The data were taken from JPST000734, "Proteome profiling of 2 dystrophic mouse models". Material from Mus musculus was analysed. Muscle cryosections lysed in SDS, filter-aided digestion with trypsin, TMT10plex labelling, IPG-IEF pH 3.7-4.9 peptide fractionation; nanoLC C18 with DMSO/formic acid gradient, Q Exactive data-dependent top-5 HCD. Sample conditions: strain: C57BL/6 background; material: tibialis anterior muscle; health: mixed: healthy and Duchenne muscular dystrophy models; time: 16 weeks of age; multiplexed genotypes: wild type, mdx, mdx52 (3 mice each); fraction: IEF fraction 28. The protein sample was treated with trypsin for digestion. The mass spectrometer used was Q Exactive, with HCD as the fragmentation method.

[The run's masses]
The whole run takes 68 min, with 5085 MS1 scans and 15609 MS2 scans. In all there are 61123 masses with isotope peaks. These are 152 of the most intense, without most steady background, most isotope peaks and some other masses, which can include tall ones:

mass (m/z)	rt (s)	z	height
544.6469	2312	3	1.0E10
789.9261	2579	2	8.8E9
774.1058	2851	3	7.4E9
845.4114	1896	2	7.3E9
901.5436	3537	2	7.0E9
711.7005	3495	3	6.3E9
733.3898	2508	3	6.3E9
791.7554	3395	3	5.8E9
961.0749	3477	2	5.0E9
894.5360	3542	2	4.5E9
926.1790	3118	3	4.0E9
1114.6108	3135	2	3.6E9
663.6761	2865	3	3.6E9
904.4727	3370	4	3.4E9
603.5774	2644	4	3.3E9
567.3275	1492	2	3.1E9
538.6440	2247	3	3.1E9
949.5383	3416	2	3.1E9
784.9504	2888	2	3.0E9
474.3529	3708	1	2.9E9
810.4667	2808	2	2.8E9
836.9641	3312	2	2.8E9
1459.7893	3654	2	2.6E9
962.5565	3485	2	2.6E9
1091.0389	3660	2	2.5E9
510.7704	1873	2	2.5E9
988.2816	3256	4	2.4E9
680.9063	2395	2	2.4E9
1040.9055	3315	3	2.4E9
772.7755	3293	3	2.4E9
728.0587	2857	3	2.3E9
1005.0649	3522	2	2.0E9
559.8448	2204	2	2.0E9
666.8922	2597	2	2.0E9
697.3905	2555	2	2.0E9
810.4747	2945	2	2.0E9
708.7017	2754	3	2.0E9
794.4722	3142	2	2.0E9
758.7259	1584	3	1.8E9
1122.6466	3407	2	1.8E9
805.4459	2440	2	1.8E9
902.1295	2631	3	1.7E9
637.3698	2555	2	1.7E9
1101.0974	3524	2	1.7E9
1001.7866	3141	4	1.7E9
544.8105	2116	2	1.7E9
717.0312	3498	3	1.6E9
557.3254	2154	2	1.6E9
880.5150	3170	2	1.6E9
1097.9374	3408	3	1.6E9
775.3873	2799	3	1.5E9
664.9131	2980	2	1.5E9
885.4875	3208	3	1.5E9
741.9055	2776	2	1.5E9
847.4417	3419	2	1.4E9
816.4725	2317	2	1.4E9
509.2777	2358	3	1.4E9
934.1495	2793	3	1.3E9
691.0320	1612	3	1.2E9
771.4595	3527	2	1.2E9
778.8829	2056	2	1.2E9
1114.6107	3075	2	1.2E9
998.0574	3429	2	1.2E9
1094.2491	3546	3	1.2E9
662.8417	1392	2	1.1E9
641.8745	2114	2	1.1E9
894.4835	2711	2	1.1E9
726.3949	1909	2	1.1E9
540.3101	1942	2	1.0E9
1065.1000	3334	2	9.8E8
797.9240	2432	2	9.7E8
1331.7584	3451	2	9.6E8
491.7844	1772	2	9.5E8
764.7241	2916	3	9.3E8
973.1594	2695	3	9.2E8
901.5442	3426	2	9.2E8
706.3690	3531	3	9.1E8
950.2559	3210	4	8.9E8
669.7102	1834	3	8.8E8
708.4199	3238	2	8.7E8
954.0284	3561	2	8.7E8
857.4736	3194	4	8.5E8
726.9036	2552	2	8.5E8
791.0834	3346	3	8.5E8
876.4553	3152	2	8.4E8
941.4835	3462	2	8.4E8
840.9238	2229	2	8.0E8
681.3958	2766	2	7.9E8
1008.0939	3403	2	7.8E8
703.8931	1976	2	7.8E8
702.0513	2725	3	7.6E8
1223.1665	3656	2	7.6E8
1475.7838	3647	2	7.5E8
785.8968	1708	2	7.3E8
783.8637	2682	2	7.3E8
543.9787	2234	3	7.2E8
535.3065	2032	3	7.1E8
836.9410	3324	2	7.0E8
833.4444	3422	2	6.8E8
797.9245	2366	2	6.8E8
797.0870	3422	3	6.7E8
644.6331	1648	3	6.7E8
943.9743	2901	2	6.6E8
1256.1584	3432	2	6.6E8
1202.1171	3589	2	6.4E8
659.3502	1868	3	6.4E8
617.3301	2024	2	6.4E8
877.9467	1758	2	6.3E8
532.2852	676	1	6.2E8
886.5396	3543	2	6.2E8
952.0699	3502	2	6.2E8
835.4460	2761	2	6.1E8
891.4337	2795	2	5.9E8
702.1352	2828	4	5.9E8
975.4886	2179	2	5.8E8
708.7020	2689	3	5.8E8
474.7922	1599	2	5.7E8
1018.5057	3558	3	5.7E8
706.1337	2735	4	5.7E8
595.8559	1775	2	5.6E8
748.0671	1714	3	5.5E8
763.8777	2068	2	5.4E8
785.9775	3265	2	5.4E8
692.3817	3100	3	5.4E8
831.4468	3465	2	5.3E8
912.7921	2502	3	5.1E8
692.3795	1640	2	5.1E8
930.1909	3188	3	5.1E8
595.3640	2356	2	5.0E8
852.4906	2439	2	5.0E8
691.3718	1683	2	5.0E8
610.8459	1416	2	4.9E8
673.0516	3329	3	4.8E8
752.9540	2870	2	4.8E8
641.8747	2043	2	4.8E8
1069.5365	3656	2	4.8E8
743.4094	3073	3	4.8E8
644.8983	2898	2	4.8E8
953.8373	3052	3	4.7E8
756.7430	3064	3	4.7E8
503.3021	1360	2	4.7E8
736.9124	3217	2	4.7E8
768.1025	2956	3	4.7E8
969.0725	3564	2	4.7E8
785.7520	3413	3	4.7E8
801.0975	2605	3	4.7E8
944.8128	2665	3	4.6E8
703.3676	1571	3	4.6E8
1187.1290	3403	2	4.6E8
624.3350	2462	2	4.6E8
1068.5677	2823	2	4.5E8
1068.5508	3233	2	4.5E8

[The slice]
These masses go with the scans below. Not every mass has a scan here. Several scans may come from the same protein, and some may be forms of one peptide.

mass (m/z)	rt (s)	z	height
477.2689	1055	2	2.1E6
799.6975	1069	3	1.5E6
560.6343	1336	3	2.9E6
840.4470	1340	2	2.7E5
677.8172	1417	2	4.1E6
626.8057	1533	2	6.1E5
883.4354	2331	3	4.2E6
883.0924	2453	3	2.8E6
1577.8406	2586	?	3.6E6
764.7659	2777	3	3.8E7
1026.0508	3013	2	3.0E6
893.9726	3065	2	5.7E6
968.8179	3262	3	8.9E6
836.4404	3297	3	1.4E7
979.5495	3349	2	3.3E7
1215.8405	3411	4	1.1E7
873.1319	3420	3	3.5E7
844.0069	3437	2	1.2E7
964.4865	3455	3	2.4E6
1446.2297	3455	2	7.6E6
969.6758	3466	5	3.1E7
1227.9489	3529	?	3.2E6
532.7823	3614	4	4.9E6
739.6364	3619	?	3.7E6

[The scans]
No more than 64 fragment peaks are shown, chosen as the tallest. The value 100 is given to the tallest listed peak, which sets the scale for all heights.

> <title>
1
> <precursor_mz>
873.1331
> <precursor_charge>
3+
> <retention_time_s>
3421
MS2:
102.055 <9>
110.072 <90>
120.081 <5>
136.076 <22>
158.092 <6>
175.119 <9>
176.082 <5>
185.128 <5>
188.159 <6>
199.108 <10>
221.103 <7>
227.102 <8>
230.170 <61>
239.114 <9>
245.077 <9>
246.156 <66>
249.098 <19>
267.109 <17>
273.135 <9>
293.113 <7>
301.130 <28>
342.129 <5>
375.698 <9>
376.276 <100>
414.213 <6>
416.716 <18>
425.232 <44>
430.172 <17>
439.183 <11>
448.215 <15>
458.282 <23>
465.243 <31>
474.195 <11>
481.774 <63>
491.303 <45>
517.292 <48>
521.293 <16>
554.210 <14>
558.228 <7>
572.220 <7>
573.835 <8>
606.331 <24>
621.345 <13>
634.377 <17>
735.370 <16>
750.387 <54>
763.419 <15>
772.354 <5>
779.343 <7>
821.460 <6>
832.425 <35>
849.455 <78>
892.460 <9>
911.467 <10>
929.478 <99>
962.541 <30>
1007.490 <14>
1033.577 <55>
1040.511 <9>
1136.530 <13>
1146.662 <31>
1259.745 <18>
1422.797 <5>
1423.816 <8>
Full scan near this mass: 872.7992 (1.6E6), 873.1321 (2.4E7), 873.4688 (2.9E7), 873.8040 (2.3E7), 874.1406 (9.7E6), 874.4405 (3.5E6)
Rank 1: [TMT6plex]-K[Succinyl]YEVLALLYHEPPEDDK[TMT6plex] - 90%
From: Calsequestrin-1 (Casq1, O09165)
Peaks accounted for: 376.276 [y1] | 491.303 [y2] | 246.156 [y2++] | 606.331 [y3] | 735.370 [y4] | 832.425 [y5] | 416.716 [y5++] | 929.478 [y6] | 465.243 [y6++] | 458.282 [b1] | 621.345 [b2] | 750.387 [b3] | 375.698 [b3++] | 849.455 [b4] | 425.232 [b4++] | 962.541 [b5] | 481.774 [b5++] | 1033.577 [b6] | 517.292 [b6++] | 1146.662 [b7] | 573.835 [b7++] | 1259.745 [b8] | 1422.797 [b9] | 911.467 [y6-H2O] | 1040.511 [y7-H2O] | 821.460 [a4] | 185.128 [internal-LA] | 199.108 [internal-EP-CO] | 227.102 [internal-EP] | 239.114 [internal-HE-CO] | 245.077 [internal-ED] | 249.098 [internal-HE-H2O] | 267.109 [internal-HE] | 273.135 [internal-YH-CO] | 293.113 [internal-YE] | 301.130 [internal-YH] | 342.129 [internal-PED] | 414.213 [internal-LYH] | 430.172 [internal-YHE] | 439.183 [internal-PPED] | 554.210 [internal-PPEDD] | 102.055 [Imm-E] | 110.072 [Imm-H] | 136.076 [Imm-Y] | 230.170 [whole tag]

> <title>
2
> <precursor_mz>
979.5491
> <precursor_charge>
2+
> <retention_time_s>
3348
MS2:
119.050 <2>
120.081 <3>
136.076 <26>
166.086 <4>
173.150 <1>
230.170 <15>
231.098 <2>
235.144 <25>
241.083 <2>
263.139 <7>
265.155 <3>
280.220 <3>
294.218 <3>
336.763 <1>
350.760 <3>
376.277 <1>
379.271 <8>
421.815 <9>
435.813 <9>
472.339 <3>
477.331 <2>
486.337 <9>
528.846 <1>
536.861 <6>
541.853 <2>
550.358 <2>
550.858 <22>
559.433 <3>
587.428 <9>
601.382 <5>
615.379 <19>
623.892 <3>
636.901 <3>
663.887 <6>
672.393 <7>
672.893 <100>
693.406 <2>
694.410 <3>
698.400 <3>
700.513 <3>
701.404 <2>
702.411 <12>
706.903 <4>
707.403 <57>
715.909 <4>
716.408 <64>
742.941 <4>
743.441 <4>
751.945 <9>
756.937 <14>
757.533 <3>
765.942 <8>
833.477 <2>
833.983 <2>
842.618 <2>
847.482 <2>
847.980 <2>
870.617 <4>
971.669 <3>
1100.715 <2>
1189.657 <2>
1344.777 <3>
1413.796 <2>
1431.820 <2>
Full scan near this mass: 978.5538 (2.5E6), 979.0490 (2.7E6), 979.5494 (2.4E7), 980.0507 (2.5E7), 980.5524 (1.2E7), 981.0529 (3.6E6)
Rank 1: [TMT6plex]-K[TMT6plex]LGLTEEDSVYVF - 99%
From: Calsequestrin-1 (Casq1, O09165)
Peaks accounted for: 166.086 [y1] | 265.155 [y2] | 587.428 [b1] | 700.513 [b2] | 757.533 [b3] | 870.617 [b4] | 971.669 [b5] | 1100.715 [b6] | 550.858 [b6++] | 615.379 [b7++] | 1344.777 [b8] | 672.893 [b8++] | 1431.820 [b9] | 716.408 [b9++] | 765.942 [b10++] | 847.482 [b11++] | 541.853 [b6-H2O++] | 663.887 [b8-H2O++] | 1413.796 [b9-H2O] | 707.403 [b9-H2O++] | 756.937 [b10-H2O++] | 559.433 [a1] | 842.618 [a4] | 231.098 [internal-TE] | 235.144 [internal-VY-CO] | 263.139 [internal-VY] | 120.081 [Imm-F] | 136.076 [Imm-Y] | 230.170 [whole tag] | 847.980 [b11++ M+1]

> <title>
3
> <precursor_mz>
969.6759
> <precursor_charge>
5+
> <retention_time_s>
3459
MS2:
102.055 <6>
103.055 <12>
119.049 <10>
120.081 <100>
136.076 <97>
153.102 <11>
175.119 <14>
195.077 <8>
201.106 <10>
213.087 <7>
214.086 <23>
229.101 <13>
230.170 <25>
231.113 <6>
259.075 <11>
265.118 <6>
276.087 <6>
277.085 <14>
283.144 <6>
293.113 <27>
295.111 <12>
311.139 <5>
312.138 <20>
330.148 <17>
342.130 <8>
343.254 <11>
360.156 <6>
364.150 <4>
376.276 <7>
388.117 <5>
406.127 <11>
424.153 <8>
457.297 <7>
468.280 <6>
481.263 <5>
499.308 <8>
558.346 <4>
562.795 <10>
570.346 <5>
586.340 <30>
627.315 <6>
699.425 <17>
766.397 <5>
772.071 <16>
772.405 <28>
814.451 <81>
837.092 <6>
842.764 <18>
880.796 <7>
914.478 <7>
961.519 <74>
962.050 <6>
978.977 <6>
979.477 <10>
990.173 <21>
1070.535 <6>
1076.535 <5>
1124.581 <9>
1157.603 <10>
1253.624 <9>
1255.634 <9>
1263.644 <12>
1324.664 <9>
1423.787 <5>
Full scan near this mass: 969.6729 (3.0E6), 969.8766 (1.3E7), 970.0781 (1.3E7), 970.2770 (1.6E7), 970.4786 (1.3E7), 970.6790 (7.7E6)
Rank 1: [TMT6plex]-LNEIDFYEAFM[Oxidation]EEPMTIPDK[TMT6plex]PNSEEEIVSFVEEHRR - 45% / [TMT6plex]-LNEIDFYEAFMEEPM[Oxidation]TIPDK[TMT6plex]PNSEEEIVSFVEEHRR - 45%
The fragments leave the site open.
From: Calsequestrin-1 (Casq1, O09165)
Peaks accounted for, assuming the first: 175.119 [y1] | 468.280 [y3] | 978.977 [y16++] | 1157.603 [y17++] | 772.071 [y17+++] | 1263.644 [y19++] | 842.764 [y19+++] | 990.173 [y23+++] | 343.254 [b1] | 457.297 [b2] | 586.340 [b3] | 699.425 [b4] | 814.451 [b5] | 961.519 [b6] | 1124.581 [b7] | 1253.624 [b8] | 1324.664 [b9] | 558.346 [a3] | 201.106 [internal-PM-CO] | 213.087 [internal-PD] | 229.101 [internal-PM] | 259.075 [internal-M[Oxidation]E-H2O] | 265.118 [internal-YE-CO] | 277.085 [internal-M[Oxidation]E] | 283.144 [internal-FY-CO] | 293.113 [internal-YE] | 295.111 [internal-FM[Oxidation]] | 311.139 [internal-FY] | 312.138 [internal-PMT-H2O] | 330.148 [internal-PMT] | 364.150 [internal-YEA] | 388.117 [internal-M[Oxidation]EE-H2O] | 406.127 [internal-M[Oxidation]EE] | 424.153 [internal-FM[Oxidation]E] | 570.346 [internal-PDK[TMT6plex]] | 102.055 [Imm-E] | 120.081 [Imm-F] | 136.076 [Imm-Y] | 230.170 [whole tag] | 772.405 [y17+++ M+1] | 979.477 [y16++ M+1]

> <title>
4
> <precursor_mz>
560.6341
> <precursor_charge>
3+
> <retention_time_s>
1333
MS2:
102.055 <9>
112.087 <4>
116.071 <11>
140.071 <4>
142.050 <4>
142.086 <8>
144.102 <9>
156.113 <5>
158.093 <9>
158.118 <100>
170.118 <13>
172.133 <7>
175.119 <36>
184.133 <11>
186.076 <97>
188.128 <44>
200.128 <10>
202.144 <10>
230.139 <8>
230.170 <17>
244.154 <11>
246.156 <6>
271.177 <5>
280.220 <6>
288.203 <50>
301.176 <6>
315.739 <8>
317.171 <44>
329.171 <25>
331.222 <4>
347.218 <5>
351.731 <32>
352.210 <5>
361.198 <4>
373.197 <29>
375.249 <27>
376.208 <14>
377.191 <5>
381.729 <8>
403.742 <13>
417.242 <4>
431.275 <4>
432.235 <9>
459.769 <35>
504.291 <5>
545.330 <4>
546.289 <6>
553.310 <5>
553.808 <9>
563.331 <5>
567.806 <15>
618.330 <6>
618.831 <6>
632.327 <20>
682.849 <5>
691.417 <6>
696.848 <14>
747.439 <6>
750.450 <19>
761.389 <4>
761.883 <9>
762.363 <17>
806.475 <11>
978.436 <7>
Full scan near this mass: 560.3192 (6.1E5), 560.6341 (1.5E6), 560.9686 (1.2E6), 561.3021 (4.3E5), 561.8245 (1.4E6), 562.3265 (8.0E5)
Rank 1: [TMT6plex]-K[TMT6plex]DTDSEEEIR - 99%
From: Calmodulin-1 (Calm1, P0DP26) (or a close relative)
Peaks accounted for: 175.119 [y1] | 288.203 [y2] | 417.242 [y3] | 546.289 [y4] | 762.363 [y6] | 978.436 [y8] | 351.731 [b2++] | 459.769 [b4++] | 567.806 [b6++] | 632.327 [b7++] | 696.848 [b8++] | 158.093 [y1-NH3] | 271.177 [y2-NH3] | 102.055 [Imm-E] | 112.087 [Imm-R-NH3] | 230.170 [whole tag]

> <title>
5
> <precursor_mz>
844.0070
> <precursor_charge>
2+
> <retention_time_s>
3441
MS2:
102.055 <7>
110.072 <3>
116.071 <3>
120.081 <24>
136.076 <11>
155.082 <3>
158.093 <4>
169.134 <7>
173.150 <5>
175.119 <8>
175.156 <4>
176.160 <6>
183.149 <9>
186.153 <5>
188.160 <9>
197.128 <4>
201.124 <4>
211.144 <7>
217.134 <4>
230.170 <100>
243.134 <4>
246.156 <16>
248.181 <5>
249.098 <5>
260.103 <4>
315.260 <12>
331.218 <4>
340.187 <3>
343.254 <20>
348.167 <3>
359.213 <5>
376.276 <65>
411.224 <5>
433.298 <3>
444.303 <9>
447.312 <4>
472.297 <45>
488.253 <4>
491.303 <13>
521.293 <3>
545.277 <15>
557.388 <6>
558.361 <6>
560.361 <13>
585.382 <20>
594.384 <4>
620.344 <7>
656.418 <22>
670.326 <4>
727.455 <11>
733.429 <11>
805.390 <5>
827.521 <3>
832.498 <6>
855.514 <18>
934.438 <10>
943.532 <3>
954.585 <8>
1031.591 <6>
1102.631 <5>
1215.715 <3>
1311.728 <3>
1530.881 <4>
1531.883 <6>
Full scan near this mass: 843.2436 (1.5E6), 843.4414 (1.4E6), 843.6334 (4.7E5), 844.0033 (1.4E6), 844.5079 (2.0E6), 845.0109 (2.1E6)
Rank 1: [TMT6plex]-LELAAQVLEDK[TMT6plex] - 99%
From: Calsequestrin-1 (Casq1, O09165)
Peaks accounted for: 376.276 [y1] | 491.303 [y2] | 620.344 [y3] | 733.429 [y4] | 832.498 [y5] | 1031.591 [y7] | 1102.631 [y8] | 1215.715 [y9] | 343.254 [b1] | 472.297 [b2] | 585.382 [b3] | 656.418 [b4] | 727.455 [b5] | 855.514 [b6] | 954.585 [b7] | 1311.728 [b10] | 943.532 [y6-NH3] | 315.260 [a1] | 444.303 [a2] | 557.388 [a3] | 827.521 [a6] | 243.134 [internal-EL] | 102.055 [Imm-E] | 230.170 [whole tag]

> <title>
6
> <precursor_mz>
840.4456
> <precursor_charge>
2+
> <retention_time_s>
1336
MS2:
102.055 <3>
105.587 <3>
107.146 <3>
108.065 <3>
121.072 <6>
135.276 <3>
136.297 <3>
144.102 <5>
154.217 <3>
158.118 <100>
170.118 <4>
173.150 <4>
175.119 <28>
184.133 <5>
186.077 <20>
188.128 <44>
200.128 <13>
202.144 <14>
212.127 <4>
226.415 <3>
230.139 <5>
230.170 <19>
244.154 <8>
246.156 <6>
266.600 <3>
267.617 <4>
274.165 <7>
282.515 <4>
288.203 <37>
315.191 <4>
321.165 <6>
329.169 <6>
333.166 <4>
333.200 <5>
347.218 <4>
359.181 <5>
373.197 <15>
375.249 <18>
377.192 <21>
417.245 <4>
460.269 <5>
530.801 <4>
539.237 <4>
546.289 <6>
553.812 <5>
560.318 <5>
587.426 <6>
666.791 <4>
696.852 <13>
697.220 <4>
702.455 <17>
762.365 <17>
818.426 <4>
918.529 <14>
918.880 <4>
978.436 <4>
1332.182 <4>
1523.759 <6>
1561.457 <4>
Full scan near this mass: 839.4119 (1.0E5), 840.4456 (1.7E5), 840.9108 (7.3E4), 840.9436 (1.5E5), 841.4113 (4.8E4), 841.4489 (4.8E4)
Same neutral mass as scan 4, at another charge and at about the same time. Shared peaks include that scan's b8++, y1, y2, y3, y4, y6 and y8.
Rank 1: [TMT6plex]-K[TMT6plex]DTDSEEEIR - 99%
From: Calmodulin-1 (Calm1, P0DP26) (or a close relative)
Peaks accounted for: 175.119 [y1] | 288.203 [y2] | 417.245 [y3] | 546.289 [y4] | 762.365 [y6] | 978.436 [y8] | 587.426 [b1] | 702.455 [b2] | 918.529 [b4] | 696.852 [b8++] | 102.055 [Imm-E] | 230.170 [whole tag]

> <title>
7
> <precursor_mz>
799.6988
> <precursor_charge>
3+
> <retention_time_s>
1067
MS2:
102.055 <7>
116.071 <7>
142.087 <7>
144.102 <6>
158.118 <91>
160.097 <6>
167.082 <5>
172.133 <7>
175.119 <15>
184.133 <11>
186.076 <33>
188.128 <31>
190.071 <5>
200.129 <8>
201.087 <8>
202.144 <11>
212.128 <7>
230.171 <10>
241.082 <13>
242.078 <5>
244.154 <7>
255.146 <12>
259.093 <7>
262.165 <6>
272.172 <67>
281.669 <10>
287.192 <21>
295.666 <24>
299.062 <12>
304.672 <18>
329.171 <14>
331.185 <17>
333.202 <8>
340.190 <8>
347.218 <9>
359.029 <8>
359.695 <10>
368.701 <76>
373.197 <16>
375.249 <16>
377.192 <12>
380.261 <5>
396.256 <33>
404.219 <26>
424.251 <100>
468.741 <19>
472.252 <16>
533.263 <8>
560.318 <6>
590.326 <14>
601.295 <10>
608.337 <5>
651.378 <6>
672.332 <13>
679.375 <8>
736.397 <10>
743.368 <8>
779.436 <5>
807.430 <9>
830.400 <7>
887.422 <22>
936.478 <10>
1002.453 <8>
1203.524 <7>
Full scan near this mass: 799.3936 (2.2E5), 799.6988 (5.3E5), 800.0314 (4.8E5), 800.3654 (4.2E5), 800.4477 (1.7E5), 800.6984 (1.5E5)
Rank 1: [TMT6plex]-GHPSAGAEEEGGSDGSAAEAEPR - 99%
From: Eukaryotic translation initiation factor 3 subunit B (Eif3b, Q8JZQ9)
Peaks accounted for: 175.119 [y1] | 272.172 [y2] | 472.252 [y4] | 601.295 [y5] | 672.332 [y6] | 743.368 [y7] | 830.400 [y8] | 887.422 [y9] | 1002.453 [y10] | 1203.524 [y13] | 287.192 [b1] | 424.251 [b2] | 608.337 [b4] | 304.672 [b4++] | 679.375 [b5] | 340.190 [b5++] | 736.397 [b6] | 368.701 [b6++] | 807.430 [b7] | 404.219 [b7++] | 936.478 [b8] | 468.741 [b8++] | 533.263 [b9++] | 255.146 [y2-NH3] | 590.326 [b4-H2O] | 295.666 [b4-H2O++] | 331.185 [b5-H2O++] | 359.695 [b6-H2O++] | 396.256 [a2] | 651.378 [a5] | 779.436 [a7] | 201.087 [internal-AE] | 241.082 [internal-EE-H2O] | 259.093 [internal-EE] | 102.055 [Imm-E] | 230.171 [whole tag]

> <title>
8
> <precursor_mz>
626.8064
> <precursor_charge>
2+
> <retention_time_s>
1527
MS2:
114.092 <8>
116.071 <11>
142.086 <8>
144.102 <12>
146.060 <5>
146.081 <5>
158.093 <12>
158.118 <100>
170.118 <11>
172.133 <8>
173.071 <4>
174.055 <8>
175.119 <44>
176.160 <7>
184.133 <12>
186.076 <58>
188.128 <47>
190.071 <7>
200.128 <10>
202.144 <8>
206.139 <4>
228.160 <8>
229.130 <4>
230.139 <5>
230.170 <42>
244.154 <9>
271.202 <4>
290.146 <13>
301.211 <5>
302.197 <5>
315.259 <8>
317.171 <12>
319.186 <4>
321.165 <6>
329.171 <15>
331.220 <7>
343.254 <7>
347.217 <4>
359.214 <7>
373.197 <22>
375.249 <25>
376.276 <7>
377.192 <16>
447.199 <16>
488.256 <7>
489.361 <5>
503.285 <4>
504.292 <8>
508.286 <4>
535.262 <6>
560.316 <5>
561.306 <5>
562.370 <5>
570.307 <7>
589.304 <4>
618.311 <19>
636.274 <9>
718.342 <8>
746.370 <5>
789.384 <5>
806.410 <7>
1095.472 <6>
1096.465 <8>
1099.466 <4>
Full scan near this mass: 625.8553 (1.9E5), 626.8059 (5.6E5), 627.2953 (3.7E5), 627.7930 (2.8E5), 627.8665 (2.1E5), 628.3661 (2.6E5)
Rank 1: [TMT6plex]-EETEAW[Dioxidation]AR - 90%
From: Polyamine deacetylase HDAC10 (Hdac10, Q6P3E7)
Peaks accounted for: 175.119 [y1] | 535.262 [y4] | 359.214 [b1] | 488.256 [b2] | 589.304 [b3] | 718.342 [b4] | 789.384 [b5] | 158.093 [y1-NH3] | 229.130 [y2-NH3] | 447.199 [y3-NH3] | 331.220 [a1] | 561.306 [a3] | 230.170 [whole tag]

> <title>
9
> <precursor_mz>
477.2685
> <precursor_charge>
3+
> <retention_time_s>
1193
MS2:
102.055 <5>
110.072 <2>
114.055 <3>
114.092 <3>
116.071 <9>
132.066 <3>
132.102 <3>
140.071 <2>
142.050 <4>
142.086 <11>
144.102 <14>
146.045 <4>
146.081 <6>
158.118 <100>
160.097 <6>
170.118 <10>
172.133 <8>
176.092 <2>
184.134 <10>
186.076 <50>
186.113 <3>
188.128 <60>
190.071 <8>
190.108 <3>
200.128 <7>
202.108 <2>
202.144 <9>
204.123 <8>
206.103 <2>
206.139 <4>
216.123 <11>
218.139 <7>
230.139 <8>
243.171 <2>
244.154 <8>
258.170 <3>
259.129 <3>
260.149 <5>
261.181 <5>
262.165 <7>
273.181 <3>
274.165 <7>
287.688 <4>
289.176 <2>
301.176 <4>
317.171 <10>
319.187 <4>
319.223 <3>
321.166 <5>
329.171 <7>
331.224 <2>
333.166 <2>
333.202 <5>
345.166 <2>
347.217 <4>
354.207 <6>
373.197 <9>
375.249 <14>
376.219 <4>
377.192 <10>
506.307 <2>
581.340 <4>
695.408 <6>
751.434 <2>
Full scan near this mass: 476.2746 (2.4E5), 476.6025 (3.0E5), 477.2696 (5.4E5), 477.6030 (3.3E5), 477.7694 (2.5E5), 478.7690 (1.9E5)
Rank 1: none found

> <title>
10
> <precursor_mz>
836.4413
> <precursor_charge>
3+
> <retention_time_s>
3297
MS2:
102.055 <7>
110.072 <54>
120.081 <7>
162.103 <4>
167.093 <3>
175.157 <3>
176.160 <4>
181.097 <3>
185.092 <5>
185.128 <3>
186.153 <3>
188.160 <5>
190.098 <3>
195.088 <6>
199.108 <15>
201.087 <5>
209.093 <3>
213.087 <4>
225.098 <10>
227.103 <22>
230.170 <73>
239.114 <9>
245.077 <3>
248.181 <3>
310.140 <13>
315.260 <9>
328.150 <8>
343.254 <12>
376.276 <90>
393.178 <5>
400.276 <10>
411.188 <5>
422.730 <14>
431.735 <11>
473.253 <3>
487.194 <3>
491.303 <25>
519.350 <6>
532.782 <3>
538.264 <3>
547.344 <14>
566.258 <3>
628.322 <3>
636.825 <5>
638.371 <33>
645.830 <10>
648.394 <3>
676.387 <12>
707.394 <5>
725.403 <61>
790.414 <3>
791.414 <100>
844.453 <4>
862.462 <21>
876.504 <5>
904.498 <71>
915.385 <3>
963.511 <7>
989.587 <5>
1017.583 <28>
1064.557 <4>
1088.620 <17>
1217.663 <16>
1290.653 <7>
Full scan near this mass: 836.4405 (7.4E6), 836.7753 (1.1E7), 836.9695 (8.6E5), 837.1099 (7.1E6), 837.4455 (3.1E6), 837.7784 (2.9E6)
Rank 1: [TMT6plex]-LGFEDLIAEPETTHSFDK[TMT6plex] - 99%
From: Caveolin-2 (Cav2, Q9WVC3)
Peaks accounted for: 376.276 [y1] | 491.303 [y2] | 638.371 [y3] | 725.403 [y4] | 862.462 [y5] | 431.735 [y5++] | 963.511 [y6] | 1064.557 [y7] | 532.782 [y7++] | 1290.653 [y9] | 645.830 [y9++] | 343.254 [b1] | 400.276 [b2] | 547.344 [b3] | 676.387 [b4] | 791.414 [b5] | 904.498 [b6] | 1017.583 [b7] | 1088.620 [b8] | 1217.663 [b9] | 707.394 [y4-H2O] | 844.453 [y5-H2O] | 422.730 [y5-H2O++] | 473.253 [y6-H2O++] | 636.825 [y9-H2O++] | 315.260 [a1] | 519.350 [a3] | 648.394 [a4] | 876.504 [a6] | 989.587 [a7] | 185.128 [internal-IA] | 199.108 [internal-EP-CO] | 201.087 [internal-AE] | 209.093 [internal-EP-H2O] | 225.098 [internal-HS] | 227.103 [internal-EP] | 239.114 [internal-TH] | 245.077 [internal-ED] | 310.140 [internal-PET-H2O] | 328.150 [internal-PET] | 487.194 [internal-HSFD] | 566.258 [internal-PETTH] | 102.055 [Imm-E] | 110.072 [Imm-H] | 120.081 [Imm-F] | 230.170 [whole tag]

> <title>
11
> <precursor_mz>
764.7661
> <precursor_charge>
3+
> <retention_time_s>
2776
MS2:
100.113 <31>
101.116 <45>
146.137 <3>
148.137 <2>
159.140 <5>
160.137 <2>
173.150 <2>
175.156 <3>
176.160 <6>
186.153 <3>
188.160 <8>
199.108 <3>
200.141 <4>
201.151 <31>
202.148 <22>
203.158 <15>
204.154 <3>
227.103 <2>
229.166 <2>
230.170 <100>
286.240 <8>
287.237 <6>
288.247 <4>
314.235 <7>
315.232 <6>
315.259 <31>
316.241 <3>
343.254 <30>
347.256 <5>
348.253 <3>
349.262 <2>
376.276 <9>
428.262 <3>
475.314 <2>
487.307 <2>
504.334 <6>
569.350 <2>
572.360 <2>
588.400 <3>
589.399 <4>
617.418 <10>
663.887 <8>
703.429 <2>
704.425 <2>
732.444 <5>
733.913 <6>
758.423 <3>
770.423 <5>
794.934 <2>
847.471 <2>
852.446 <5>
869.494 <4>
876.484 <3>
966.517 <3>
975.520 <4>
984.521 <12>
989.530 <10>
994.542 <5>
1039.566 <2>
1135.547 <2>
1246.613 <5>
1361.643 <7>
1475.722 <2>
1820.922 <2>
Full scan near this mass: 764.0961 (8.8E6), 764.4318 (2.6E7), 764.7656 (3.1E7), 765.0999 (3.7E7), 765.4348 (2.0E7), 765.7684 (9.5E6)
Rank 1: [TMT6plex]-IPEGEK[TMT6plex]ADFDDIQK[TMT6plex] - 75% / none of these - 25%
Peaks accounted for: 376.276 [y1] | 504.334 [y2] | 617.418 [y3] | 732.444 [y4] | 847.471 [y5] | 994.542 [y6] | 975.520 [y13++] | 343.254 [b1] | 569.350 [b3] | 487.307 [y2-NH3] | 966.517 [y13-H2O++] | 315.259 [a1] | 770.423 [internal-PEGEK[TMT6plex]] | 230.170 [whole tag]

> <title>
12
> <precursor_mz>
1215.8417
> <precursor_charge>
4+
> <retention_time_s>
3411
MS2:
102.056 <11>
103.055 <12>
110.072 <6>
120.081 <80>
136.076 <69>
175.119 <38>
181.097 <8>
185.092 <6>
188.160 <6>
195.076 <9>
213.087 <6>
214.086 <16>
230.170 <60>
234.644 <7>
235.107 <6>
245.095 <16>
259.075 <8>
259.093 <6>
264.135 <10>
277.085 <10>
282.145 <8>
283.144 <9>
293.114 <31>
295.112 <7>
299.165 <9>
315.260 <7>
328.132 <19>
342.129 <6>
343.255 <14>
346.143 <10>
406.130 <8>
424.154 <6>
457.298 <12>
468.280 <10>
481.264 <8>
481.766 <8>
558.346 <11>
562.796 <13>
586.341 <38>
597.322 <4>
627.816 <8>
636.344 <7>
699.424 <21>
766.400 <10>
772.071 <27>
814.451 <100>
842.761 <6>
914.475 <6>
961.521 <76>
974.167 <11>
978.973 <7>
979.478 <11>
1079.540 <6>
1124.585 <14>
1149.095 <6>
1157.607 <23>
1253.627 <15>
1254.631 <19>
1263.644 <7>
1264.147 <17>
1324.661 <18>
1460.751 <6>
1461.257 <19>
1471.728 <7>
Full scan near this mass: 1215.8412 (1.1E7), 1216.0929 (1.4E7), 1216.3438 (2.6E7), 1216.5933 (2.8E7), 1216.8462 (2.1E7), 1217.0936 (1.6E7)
Rank 1: [TMT6plex]-LNEIDFYEAFM[Oxidation]EEPM[Oxidation]TIPDK[TMT6plex]PNSEEEIVSFVEEHRR - 90%
From: Calsequestrin-1 (Casq1, O09165)
Peaks accounted for: 175.119 [y1] | 468.280 [y3] | 234.644 [y3++] | 597.322 [y4] | 299.165 [y4++] | 636.344 [y10++] | 978.973 [y16++] | 1157.607 [y17++] | 772.071 [y17+++] | 1263.644 [y19++] | 842.761 [y19+++] | 343.255 [b1] | 457.298 [b2] | 586.341 [b3] | 699.424 [b4] | 814.451 [b5] | 961.521 [b6] | 1124.585 [b7] | 1253.627 [b8] | 1324.661 [b9] | 1471.728 [b10] | 1149.095 [y17-NH3++] | 1254.631 [y19-H2O++] | 315.260 [a1] | 558.346 [a3] | 185.092 [internal-PD-CO] | 213.087 [internal-PD] | 235.107 [internal-SF] | 245.095 [internal-PM[Oxidation]] | 259.075 [internal-M[Oxidation]E-H2O] | 259.093 [internal-EE] | 277.085 [internal-M[Oxidation]E] | 293.114 [internal-YE] | 295.112 [internal-FM[Oxidation]] | 328.132 [internal-PM[Oxidation]T-H2O] | 346.143 [internal-PM[Oxidation]T] | 406.130 [internal-M[Oxidation]EE] | 424.154 [internal-FM[Oxidation]E] | 102.056 [Imm-E] | 110.072 [Imm-H] | 120.081 [Imm-F] | 136.076 [Imm-Y] | 230.170 [whole tag] | 979.478 [y16++ M+1] | 1264.147 [y19++ M+1]

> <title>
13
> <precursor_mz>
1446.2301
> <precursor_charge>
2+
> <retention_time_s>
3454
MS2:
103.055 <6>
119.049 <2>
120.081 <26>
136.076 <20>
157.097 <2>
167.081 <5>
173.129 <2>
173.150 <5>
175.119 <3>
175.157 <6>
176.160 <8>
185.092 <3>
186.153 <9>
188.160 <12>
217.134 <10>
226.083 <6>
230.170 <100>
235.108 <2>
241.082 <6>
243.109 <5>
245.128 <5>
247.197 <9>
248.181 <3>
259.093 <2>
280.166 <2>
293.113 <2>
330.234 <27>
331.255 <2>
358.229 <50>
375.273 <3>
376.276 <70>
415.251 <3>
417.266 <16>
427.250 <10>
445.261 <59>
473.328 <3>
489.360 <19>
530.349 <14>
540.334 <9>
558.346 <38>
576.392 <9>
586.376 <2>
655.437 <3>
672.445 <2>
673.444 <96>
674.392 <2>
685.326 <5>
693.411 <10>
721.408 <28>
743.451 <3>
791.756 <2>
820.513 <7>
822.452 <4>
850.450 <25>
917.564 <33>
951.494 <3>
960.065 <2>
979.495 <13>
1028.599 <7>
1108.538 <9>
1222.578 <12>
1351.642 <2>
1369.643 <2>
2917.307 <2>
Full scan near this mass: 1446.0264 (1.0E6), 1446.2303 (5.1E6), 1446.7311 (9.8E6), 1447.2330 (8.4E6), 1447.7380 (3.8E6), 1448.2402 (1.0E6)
Rank 1: [TMT6plex]-QSLYEEENFFSENQPFPSLK[TMT6plex] - 99%
From: Glycerophosphocholine phosphodiesterase GPCPD1 (Gpcpd1, Q8C0L9)
Peaks accounted for: 376.276 [y1] | 489.360 [y2] | 576.392 [y3] | 673.444 [y4] | 820.513 [y5] | 917.564 [y6] | 358.229 [b1] | 445.261 [b2] | 558.346 [b3] | 721.408 [b4] | 850.450 [b5] | 979.495 [b6] | 1108.538 [b7] | 1222.578 [b8] | 1369.643 [b9] | 655.437 [y4-H2O] | 1028.599 [y7-NH3] | 427.250 [b2-H2O] | 540.334 [b3-H2O] | 1351.642 [b9-H2O] | 330.234 [a1] | 417.266 [a2] | 530.349 [a3] | 693.411 [a4] | 822.452 [a5] | 951.494 [a6] | 157.097 [internal-PS-CO] | 167.081 [internal-PS-H2O] | 185.092 [internal-PS] | 217.134 [internal-PF-CO] | 235.108 [internal-FS] | 241.082 [internal-EE-H2O] | 243.109 [internal-NQ] | 245.128 [internal-PF] | 259.093 [internal-EE] | 293.113 [internal-YE] | 120.081 [Imm-F] | 136.076 [Imm-Y] | 230.170 [whole tag]

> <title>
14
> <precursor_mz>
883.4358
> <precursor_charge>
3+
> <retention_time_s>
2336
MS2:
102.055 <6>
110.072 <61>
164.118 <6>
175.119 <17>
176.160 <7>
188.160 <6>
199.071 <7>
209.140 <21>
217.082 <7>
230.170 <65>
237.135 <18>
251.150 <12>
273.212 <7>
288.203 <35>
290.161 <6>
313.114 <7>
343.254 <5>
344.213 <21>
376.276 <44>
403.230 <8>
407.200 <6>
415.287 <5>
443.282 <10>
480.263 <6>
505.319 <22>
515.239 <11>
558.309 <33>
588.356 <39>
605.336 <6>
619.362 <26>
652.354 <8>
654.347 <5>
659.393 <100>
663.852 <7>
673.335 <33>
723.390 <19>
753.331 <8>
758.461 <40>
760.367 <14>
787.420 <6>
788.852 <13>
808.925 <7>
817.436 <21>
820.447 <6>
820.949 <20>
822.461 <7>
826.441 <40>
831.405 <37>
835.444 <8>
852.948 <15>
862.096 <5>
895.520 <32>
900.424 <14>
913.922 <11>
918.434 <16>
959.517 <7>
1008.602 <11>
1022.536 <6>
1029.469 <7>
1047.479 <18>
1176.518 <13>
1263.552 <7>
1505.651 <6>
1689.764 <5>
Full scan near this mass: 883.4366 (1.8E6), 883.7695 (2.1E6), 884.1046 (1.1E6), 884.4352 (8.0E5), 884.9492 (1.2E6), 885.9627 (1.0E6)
Rank 1: [TMT6plex]-NVDDSASEESNQALHVAM[Oxidation]EK[TMT6plex] - 99%
From: Golgin subfamily A member 2 (Golga2, Q921M4)
Peaks accounted for: 376.276 [y1] | 505.319 [y2] | 652.354 [y3] | 723.390 [y4] | 822.461 [y5] | 959.517 [y6] | 480.263 [y6++] | 344.213 [b1] | 443.282 [b2] | 558.309 [b3] | 673.335 [b4] | 760.367 [b5] | 831.405 [b6] | 918.434 [b7] | 1047.479 [b8] | 1176.518 [b9] | 1263.552 [b10] | 1505.651 [b12] | 1689.764 [b14] | 913.922 [b15++] | 588.356 [y3-CH4SO] | 659.393 [y4-CH4SO] | 758.461 [y5-CH4SO] | 895.520 [y6-CH4SO] | 1008.602 [y7-CH4SO] | 900.424 [b7-H2O] | 1029.469 [b8-H2O] | 415.287 [a2] | 862.096 [prec-CH4SO+++] | 102.055 [Imm-E] | 110.072 [Imm-H] | 230.170 [whole tag]

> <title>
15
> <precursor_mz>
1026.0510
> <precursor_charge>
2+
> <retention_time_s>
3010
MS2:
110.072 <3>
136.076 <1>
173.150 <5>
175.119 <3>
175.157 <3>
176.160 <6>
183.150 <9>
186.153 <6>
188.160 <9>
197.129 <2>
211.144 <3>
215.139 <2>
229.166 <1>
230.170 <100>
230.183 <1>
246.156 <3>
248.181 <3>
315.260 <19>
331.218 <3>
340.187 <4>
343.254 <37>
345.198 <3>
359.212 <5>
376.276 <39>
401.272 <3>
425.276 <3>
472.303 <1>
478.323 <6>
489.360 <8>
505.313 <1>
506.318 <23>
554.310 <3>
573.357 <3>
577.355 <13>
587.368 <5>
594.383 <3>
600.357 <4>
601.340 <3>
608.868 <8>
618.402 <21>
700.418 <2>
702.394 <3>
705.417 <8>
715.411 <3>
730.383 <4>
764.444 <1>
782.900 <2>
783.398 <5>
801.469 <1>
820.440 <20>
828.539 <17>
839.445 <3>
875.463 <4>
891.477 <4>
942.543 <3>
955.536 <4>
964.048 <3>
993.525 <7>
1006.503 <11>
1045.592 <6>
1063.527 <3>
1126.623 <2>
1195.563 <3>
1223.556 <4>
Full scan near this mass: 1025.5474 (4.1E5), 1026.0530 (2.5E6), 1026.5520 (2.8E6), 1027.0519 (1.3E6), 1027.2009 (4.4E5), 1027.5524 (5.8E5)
Rank 1: no reliable match

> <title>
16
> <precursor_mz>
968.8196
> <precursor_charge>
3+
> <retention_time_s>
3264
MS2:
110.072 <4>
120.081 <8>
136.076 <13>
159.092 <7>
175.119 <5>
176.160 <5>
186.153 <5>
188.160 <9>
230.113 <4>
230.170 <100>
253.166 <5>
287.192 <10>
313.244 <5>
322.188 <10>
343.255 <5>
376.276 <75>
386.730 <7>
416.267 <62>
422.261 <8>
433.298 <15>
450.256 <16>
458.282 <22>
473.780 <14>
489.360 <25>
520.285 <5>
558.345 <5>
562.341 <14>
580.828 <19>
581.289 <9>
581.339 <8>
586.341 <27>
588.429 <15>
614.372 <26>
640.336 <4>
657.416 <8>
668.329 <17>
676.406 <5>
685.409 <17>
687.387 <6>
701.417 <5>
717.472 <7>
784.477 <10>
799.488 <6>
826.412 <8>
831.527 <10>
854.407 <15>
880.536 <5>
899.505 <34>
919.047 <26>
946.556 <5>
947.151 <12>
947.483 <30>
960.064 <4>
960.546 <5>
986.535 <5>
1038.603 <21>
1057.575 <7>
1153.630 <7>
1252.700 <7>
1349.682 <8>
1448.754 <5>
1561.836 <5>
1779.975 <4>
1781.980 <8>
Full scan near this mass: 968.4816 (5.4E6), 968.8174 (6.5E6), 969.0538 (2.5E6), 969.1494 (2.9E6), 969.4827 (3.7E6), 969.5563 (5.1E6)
Rank 1: [TMT6plex]-GYMSWITQGEVM[Oxidation]DVDDLREGK[TMT6plex] isolated at M+1 - 98%
From: Voltage-dependent L-type calcium channel subunit alpha-1S (Cacna1s, Q02789)
Peaks accounted for: 376.276 [y1] | 433.298 [y2] | 562.341 [y3] | 831.527 [y5] | 416.267 [y5++] | 946.556 [y6] | 473.780 [y6++] | 580.828 [y8++] | 287.192 [b1] | 450.256 [b2] | 668.329 [b4] | 854.407 [b5] | 701.417 [y4-NH3] | 422.261 [a2] | 640.336 [a4] | 826.412 [a5] | 947.151 [prec-CH4SO+++] | 136.076 [Imm-Y] | 159.092 [Imm-W] | 230.170 [whole tag] | 947.483 [prec-CH4SO+++ M+1]

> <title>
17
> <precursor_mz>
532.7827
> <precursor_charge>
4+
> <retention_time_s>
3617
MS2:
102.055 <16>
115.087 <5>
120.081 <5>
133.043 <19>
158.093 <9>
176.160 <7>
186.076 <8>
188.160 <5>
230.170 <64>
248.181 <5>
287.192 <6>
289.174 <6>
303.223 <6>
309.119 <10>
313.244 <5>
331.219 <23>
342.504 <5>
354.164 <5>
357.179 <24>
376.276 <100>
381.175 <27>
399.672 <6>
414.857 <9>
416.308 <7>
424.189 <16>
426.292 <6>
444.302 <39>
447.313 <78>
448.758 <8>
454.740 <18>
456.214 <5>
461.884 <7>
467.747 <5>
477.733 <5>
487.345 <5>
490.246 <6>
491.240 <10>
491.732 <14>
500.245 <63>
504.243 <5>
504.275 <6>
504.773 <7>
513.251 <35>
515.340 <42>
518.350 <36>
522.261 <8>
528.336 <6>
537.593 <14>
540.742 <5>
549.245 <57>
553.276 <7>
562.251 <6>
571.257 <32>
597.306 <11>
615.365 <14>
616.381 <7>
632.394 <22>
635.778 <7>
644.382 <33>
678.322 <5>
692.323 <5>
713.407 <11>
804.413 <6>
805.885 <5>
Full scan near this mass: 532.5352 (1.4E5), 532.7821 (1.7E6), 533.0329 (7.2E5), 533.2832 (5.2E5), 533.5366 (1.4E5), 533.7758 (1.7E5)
Rank 1: [TMT6plex]-TIAEC[Carbamidomethyl]LADELINAAK[TMT6plex] with a calcium ion in place of two protons (+37.947 Da); the site is not settled - 90%
From: Small ribosomal subunit protein uS7 (Rps5, P97461)
Peaks accounted for: 376.276 [y1] | 447.313 [y2] | 518.350 [y3] | 632.394 [y4] | 331.219 [b1] | 444.302 [b2] | 515.340 [b3] | 644.382 [b4] | 804.413 [b5] | 615.365 [y4-NH3] | 597.306 [y9-H2O++] | 426.292 [b2-H2O] | 303.223 [a1] | 416.308 [a2] | 487.345 [a3] | 102.055 [Imm-E] | 133.043 [Imm-C(cam)] | 230.170 [whole tag]

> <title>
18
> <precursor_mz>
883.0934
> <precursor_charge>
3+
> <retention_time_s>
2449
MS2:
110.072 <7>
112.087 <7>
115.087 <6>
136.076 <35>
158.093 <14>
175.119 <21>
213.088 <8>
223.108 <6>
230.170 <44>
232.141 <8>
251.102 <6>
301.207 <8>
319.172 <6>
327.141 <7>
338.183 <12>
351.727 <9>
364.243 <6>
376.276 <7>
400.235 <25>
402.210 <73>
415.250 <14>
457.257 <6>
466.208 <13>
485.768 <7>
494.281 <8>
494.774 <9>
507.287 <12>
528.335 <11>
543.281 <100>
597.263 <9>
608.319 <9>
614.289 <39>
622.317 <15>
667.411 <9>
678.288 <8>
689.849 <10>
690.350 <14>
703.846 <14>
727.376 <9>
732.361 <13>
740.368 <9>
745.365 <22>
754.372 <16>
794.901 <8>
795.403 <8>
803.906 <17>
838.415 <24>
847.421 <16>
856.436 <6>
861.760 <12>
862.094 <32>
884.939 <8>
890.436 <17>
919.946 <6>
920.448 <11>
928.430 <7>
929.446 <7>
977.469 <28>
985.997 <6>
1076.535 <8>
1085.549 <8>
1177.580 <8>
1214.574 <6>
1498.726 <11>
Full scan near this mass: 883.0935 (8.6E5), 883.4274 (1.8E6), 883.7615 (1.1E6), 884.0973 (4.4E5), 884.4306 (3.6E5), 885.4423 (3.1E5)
Rank 1: [TMT6plex]-ANIRDNGDGTYTVSYLPDM[Oxidation]SGR - 99%
From: Filamin-C (Flnc, Q8VHX6)
Peaks accounted for: 175.119 [y1] | 232.141 [y2] | 319.172 [y3] | 466.208 [y4] | 678.288 [y6] | 301.207 [b1] | 415.250 [b2] | 528.335 [b3] | 400.235 [b5++] | 457.257 [b6++] | 485.768 [b7++] | 1085.549 [b8] | 543.281 [b8++] | 622.317 [b10++] | 703.846 [b11++] | 754.372 [b12++] | 803.906 [b13++] | 847.421 [b14++] | 158.093 [y1-NH3] | 402.210 [y4-CH4SO] | 614.289 [y6-CH4SO] | 727.376 [y7-CH4SO] | 890.436 [y8-CH4SO] | 977.469 [y9-CH4SO] | 1076.535 [y10-CH4SO] | 1177.580 [y11-CH4SO] | 1498.726 [y14-CH4SO] | 667.411 [b4-NH3] | 745.365 [b12-H2O++] | 794.901 [b13-H2O++] | 838.415 [b14-H2O++] | 919.946 [b15-H2O++] | 920.448 [b15-NH3++] | 861.760 [prec-CH4SO+++] | 213.088 [internal-PD] | 223.108 [internal-SY-CO] | 251.102 [internal-SY] | 112.087 [Imm-R-NH3] | 136.076 [Imm-Y] | 230.170 [whole tag] | 795.403 [b13-H2O++ M+1] | 862.094 [prec-CH4SO+++ M+1]

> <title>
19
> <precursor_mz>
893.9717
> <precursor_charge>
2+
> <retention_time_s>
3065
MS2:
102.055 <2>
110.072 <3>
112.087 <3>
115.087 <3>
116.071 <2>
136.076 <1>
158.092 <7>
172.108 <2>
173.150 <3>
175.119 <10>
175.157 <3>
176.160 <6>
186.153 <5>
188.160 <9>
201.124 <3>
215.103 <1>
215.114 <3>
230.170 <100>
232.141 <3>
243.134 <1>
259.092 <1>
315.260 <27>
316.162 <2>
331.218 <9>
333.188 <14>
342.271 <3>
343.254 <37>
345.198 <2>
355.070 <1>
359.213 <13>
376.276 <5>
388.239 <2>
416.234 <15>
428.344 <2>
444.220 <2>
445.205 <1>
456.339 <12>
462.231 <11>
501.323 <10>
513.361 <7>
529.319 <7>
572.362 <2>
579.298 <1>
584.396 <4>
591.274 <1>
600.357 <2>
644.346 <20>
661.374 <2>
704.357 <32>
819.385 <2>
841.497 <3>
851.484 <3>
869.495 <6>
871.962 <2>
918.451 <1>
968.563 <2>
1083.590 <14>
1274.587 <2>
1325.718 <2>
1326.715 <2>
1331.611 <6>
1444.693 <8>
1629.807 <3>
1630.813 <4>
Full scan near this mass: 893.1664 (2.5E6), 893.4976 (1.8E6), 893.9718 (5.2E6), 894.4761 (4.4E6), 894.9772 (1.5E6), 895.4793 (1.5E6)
Rank 1: [TMT6plex]-ILGAD[Dehydrated]TSVDLEETGR - 60% / [TMT6plex]-ILGADTS[Dehydrated]VDLEETGR - 20% / [TMT6plex]-ILGADT[Dehydrated]SVDLEETGR - 10%
The fragments leave the site open.
From: ATP synthase F(1) complex subunit alpha, mitochondrial (Atp5f1a, Q03265)
Peaks accounted for, assuming the first: 175.119 [y1] | 232.141 [y2] | 333.188 [y3] | 462.231 [y4] | 591.274 [y5] | 704.357 [y6] | 819.385 [y7] | 918.451 [y8] | 1274.587 [y12] | 1331.611 [y13] | 1444.693 [y14] | 343.254 [b1] | 456.339 [b2] | 513.361 [b3] | 584.396 [b4] | 869.495 [b7] | 968.563 [b8] | 1083.590 [b9] | 1325.718 [b11] | 158.092 [y1-NH3] | 215.114 [y2-NH3] | 316.162 [y3-NH3] | 444.220 [y4-H2O] | 445.205 [y4-NH3] | 851.484 [b7-H2O] | 315.260 [a1] | 428.344 [a2] | 841.497 [a7] | 215.103 [internal-VD] | 243.134 [internal-LE] | 259.092 [internal-EE] | 102.055 [Imm-E] | 112.087 [Imm-R-NH3] | 230.170 [whole tag] | 1326.715 [b11 M+1]

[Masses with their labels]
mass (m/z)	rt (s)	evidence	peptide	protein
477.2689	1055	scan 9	unknown	-
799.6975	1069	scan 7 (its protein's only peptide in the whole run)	[TMT6plex]-GHPSAGAEEEGGSDGSAAEAEPR	Eif3b (rests on one peptide)
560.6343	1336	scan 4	[TMT6plex]-K[TMT6plex]DTDSEEEIR	Calm1 (or a close relative)
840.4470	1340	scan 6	[TMT6plex]-K[TMT6plex]DTDSEEEIR	Calm1 (or a close relative)
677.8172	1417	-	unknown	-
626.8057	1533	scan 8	[TMT6plex]-EETEAW[Dioxidation]AR	Hdac10
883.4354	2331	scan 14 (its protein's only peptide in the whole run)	[TMT6plex]-NVDDSASEESNQALHVAM[Oxidation]EK[TMT6plex]	Golga2 (rests on one peptide)
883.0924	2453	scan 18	[TMT6plex]-ANIRDNGDGTYTVSYLPDM[Oxidation]SGR	Flnc
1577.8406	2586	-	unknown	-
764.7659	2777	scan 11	[TMT6plex]-IPEGEK[TMT6plex]ADFDDIQK[TMT6plex] (uncertain)	-
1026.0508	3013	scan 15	unknown	-
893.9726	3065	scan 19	[TMT6plex]-ILGAD[Dehydrated]TSVDLEETGR (site uncertain)	Atp5f1a
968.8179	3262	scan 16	[TMT6plex]-GYMSWITQGEVM[Oxidation]DVDDLREGK[TMT6plex] isolated at M+1	Cacna1s
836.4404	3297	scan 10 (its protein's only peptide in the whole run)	[TMT6plex]-LGFEDLIAEPETTHSFDK[TMT6plex]	Cav2 (rests on one peptide)
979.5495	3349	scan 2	[TMT6plex]-K[TMT6plex]LGLTEEDSVYVF	Casq1
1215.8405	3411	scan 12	[TMT6plex]-LNEIDFYEAFM[Oxidation]EEPM[Oxidation]TIPDK[TMT6plex]PNSEEEIVSFVEEHRR	Casq1
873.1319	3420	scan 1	[TMT6plex]-K[Succinyl]YEVLALLYHEPPEDDK[TMT6plex]	Casq1
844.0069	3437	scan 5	[TMT6plex]-LELAAQVLEDK[TMT6plex]	Casq1
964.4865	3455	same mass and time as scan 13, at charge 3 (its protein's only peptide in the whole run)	[TMT6plex]-QSLYEEENFFSENQPFPSLK[TMT6plex]	Gpcpd1 (rests on one peptide)
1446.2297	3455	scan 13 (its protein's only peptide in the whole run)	[TMT6plex]-QSLYEEENFFSENQPFPSLK[TMT6plex]	Gpcpd1 (rests on one peptide)
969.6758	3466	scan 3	[TMT6plex]-LNEIDFYEAFM[Oxidation]EEPMTIPDK[TMT6plex]PNSEEEIVSFVEEHRR (site uncertain)	Casq1
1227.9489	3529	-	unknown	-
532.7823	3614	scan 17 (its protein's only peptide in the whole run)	[TMT6plex]-TIAEC[Carbamidomethyl]LADELINAAK[TMT6plex], carrying a calcium ion in place of two protons (+37.947 Da) at an undetermined site	Rps5 (rests on one peptide)
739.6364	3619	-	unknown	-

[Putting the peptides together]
- Scans 1, 2, 3, 5 and 12: 4 peptides of Calsequestrin-1 (Casq1, O09165). These scans cover residues 63-79, 92-102, 120-132 and 226-261 of its 405 residues.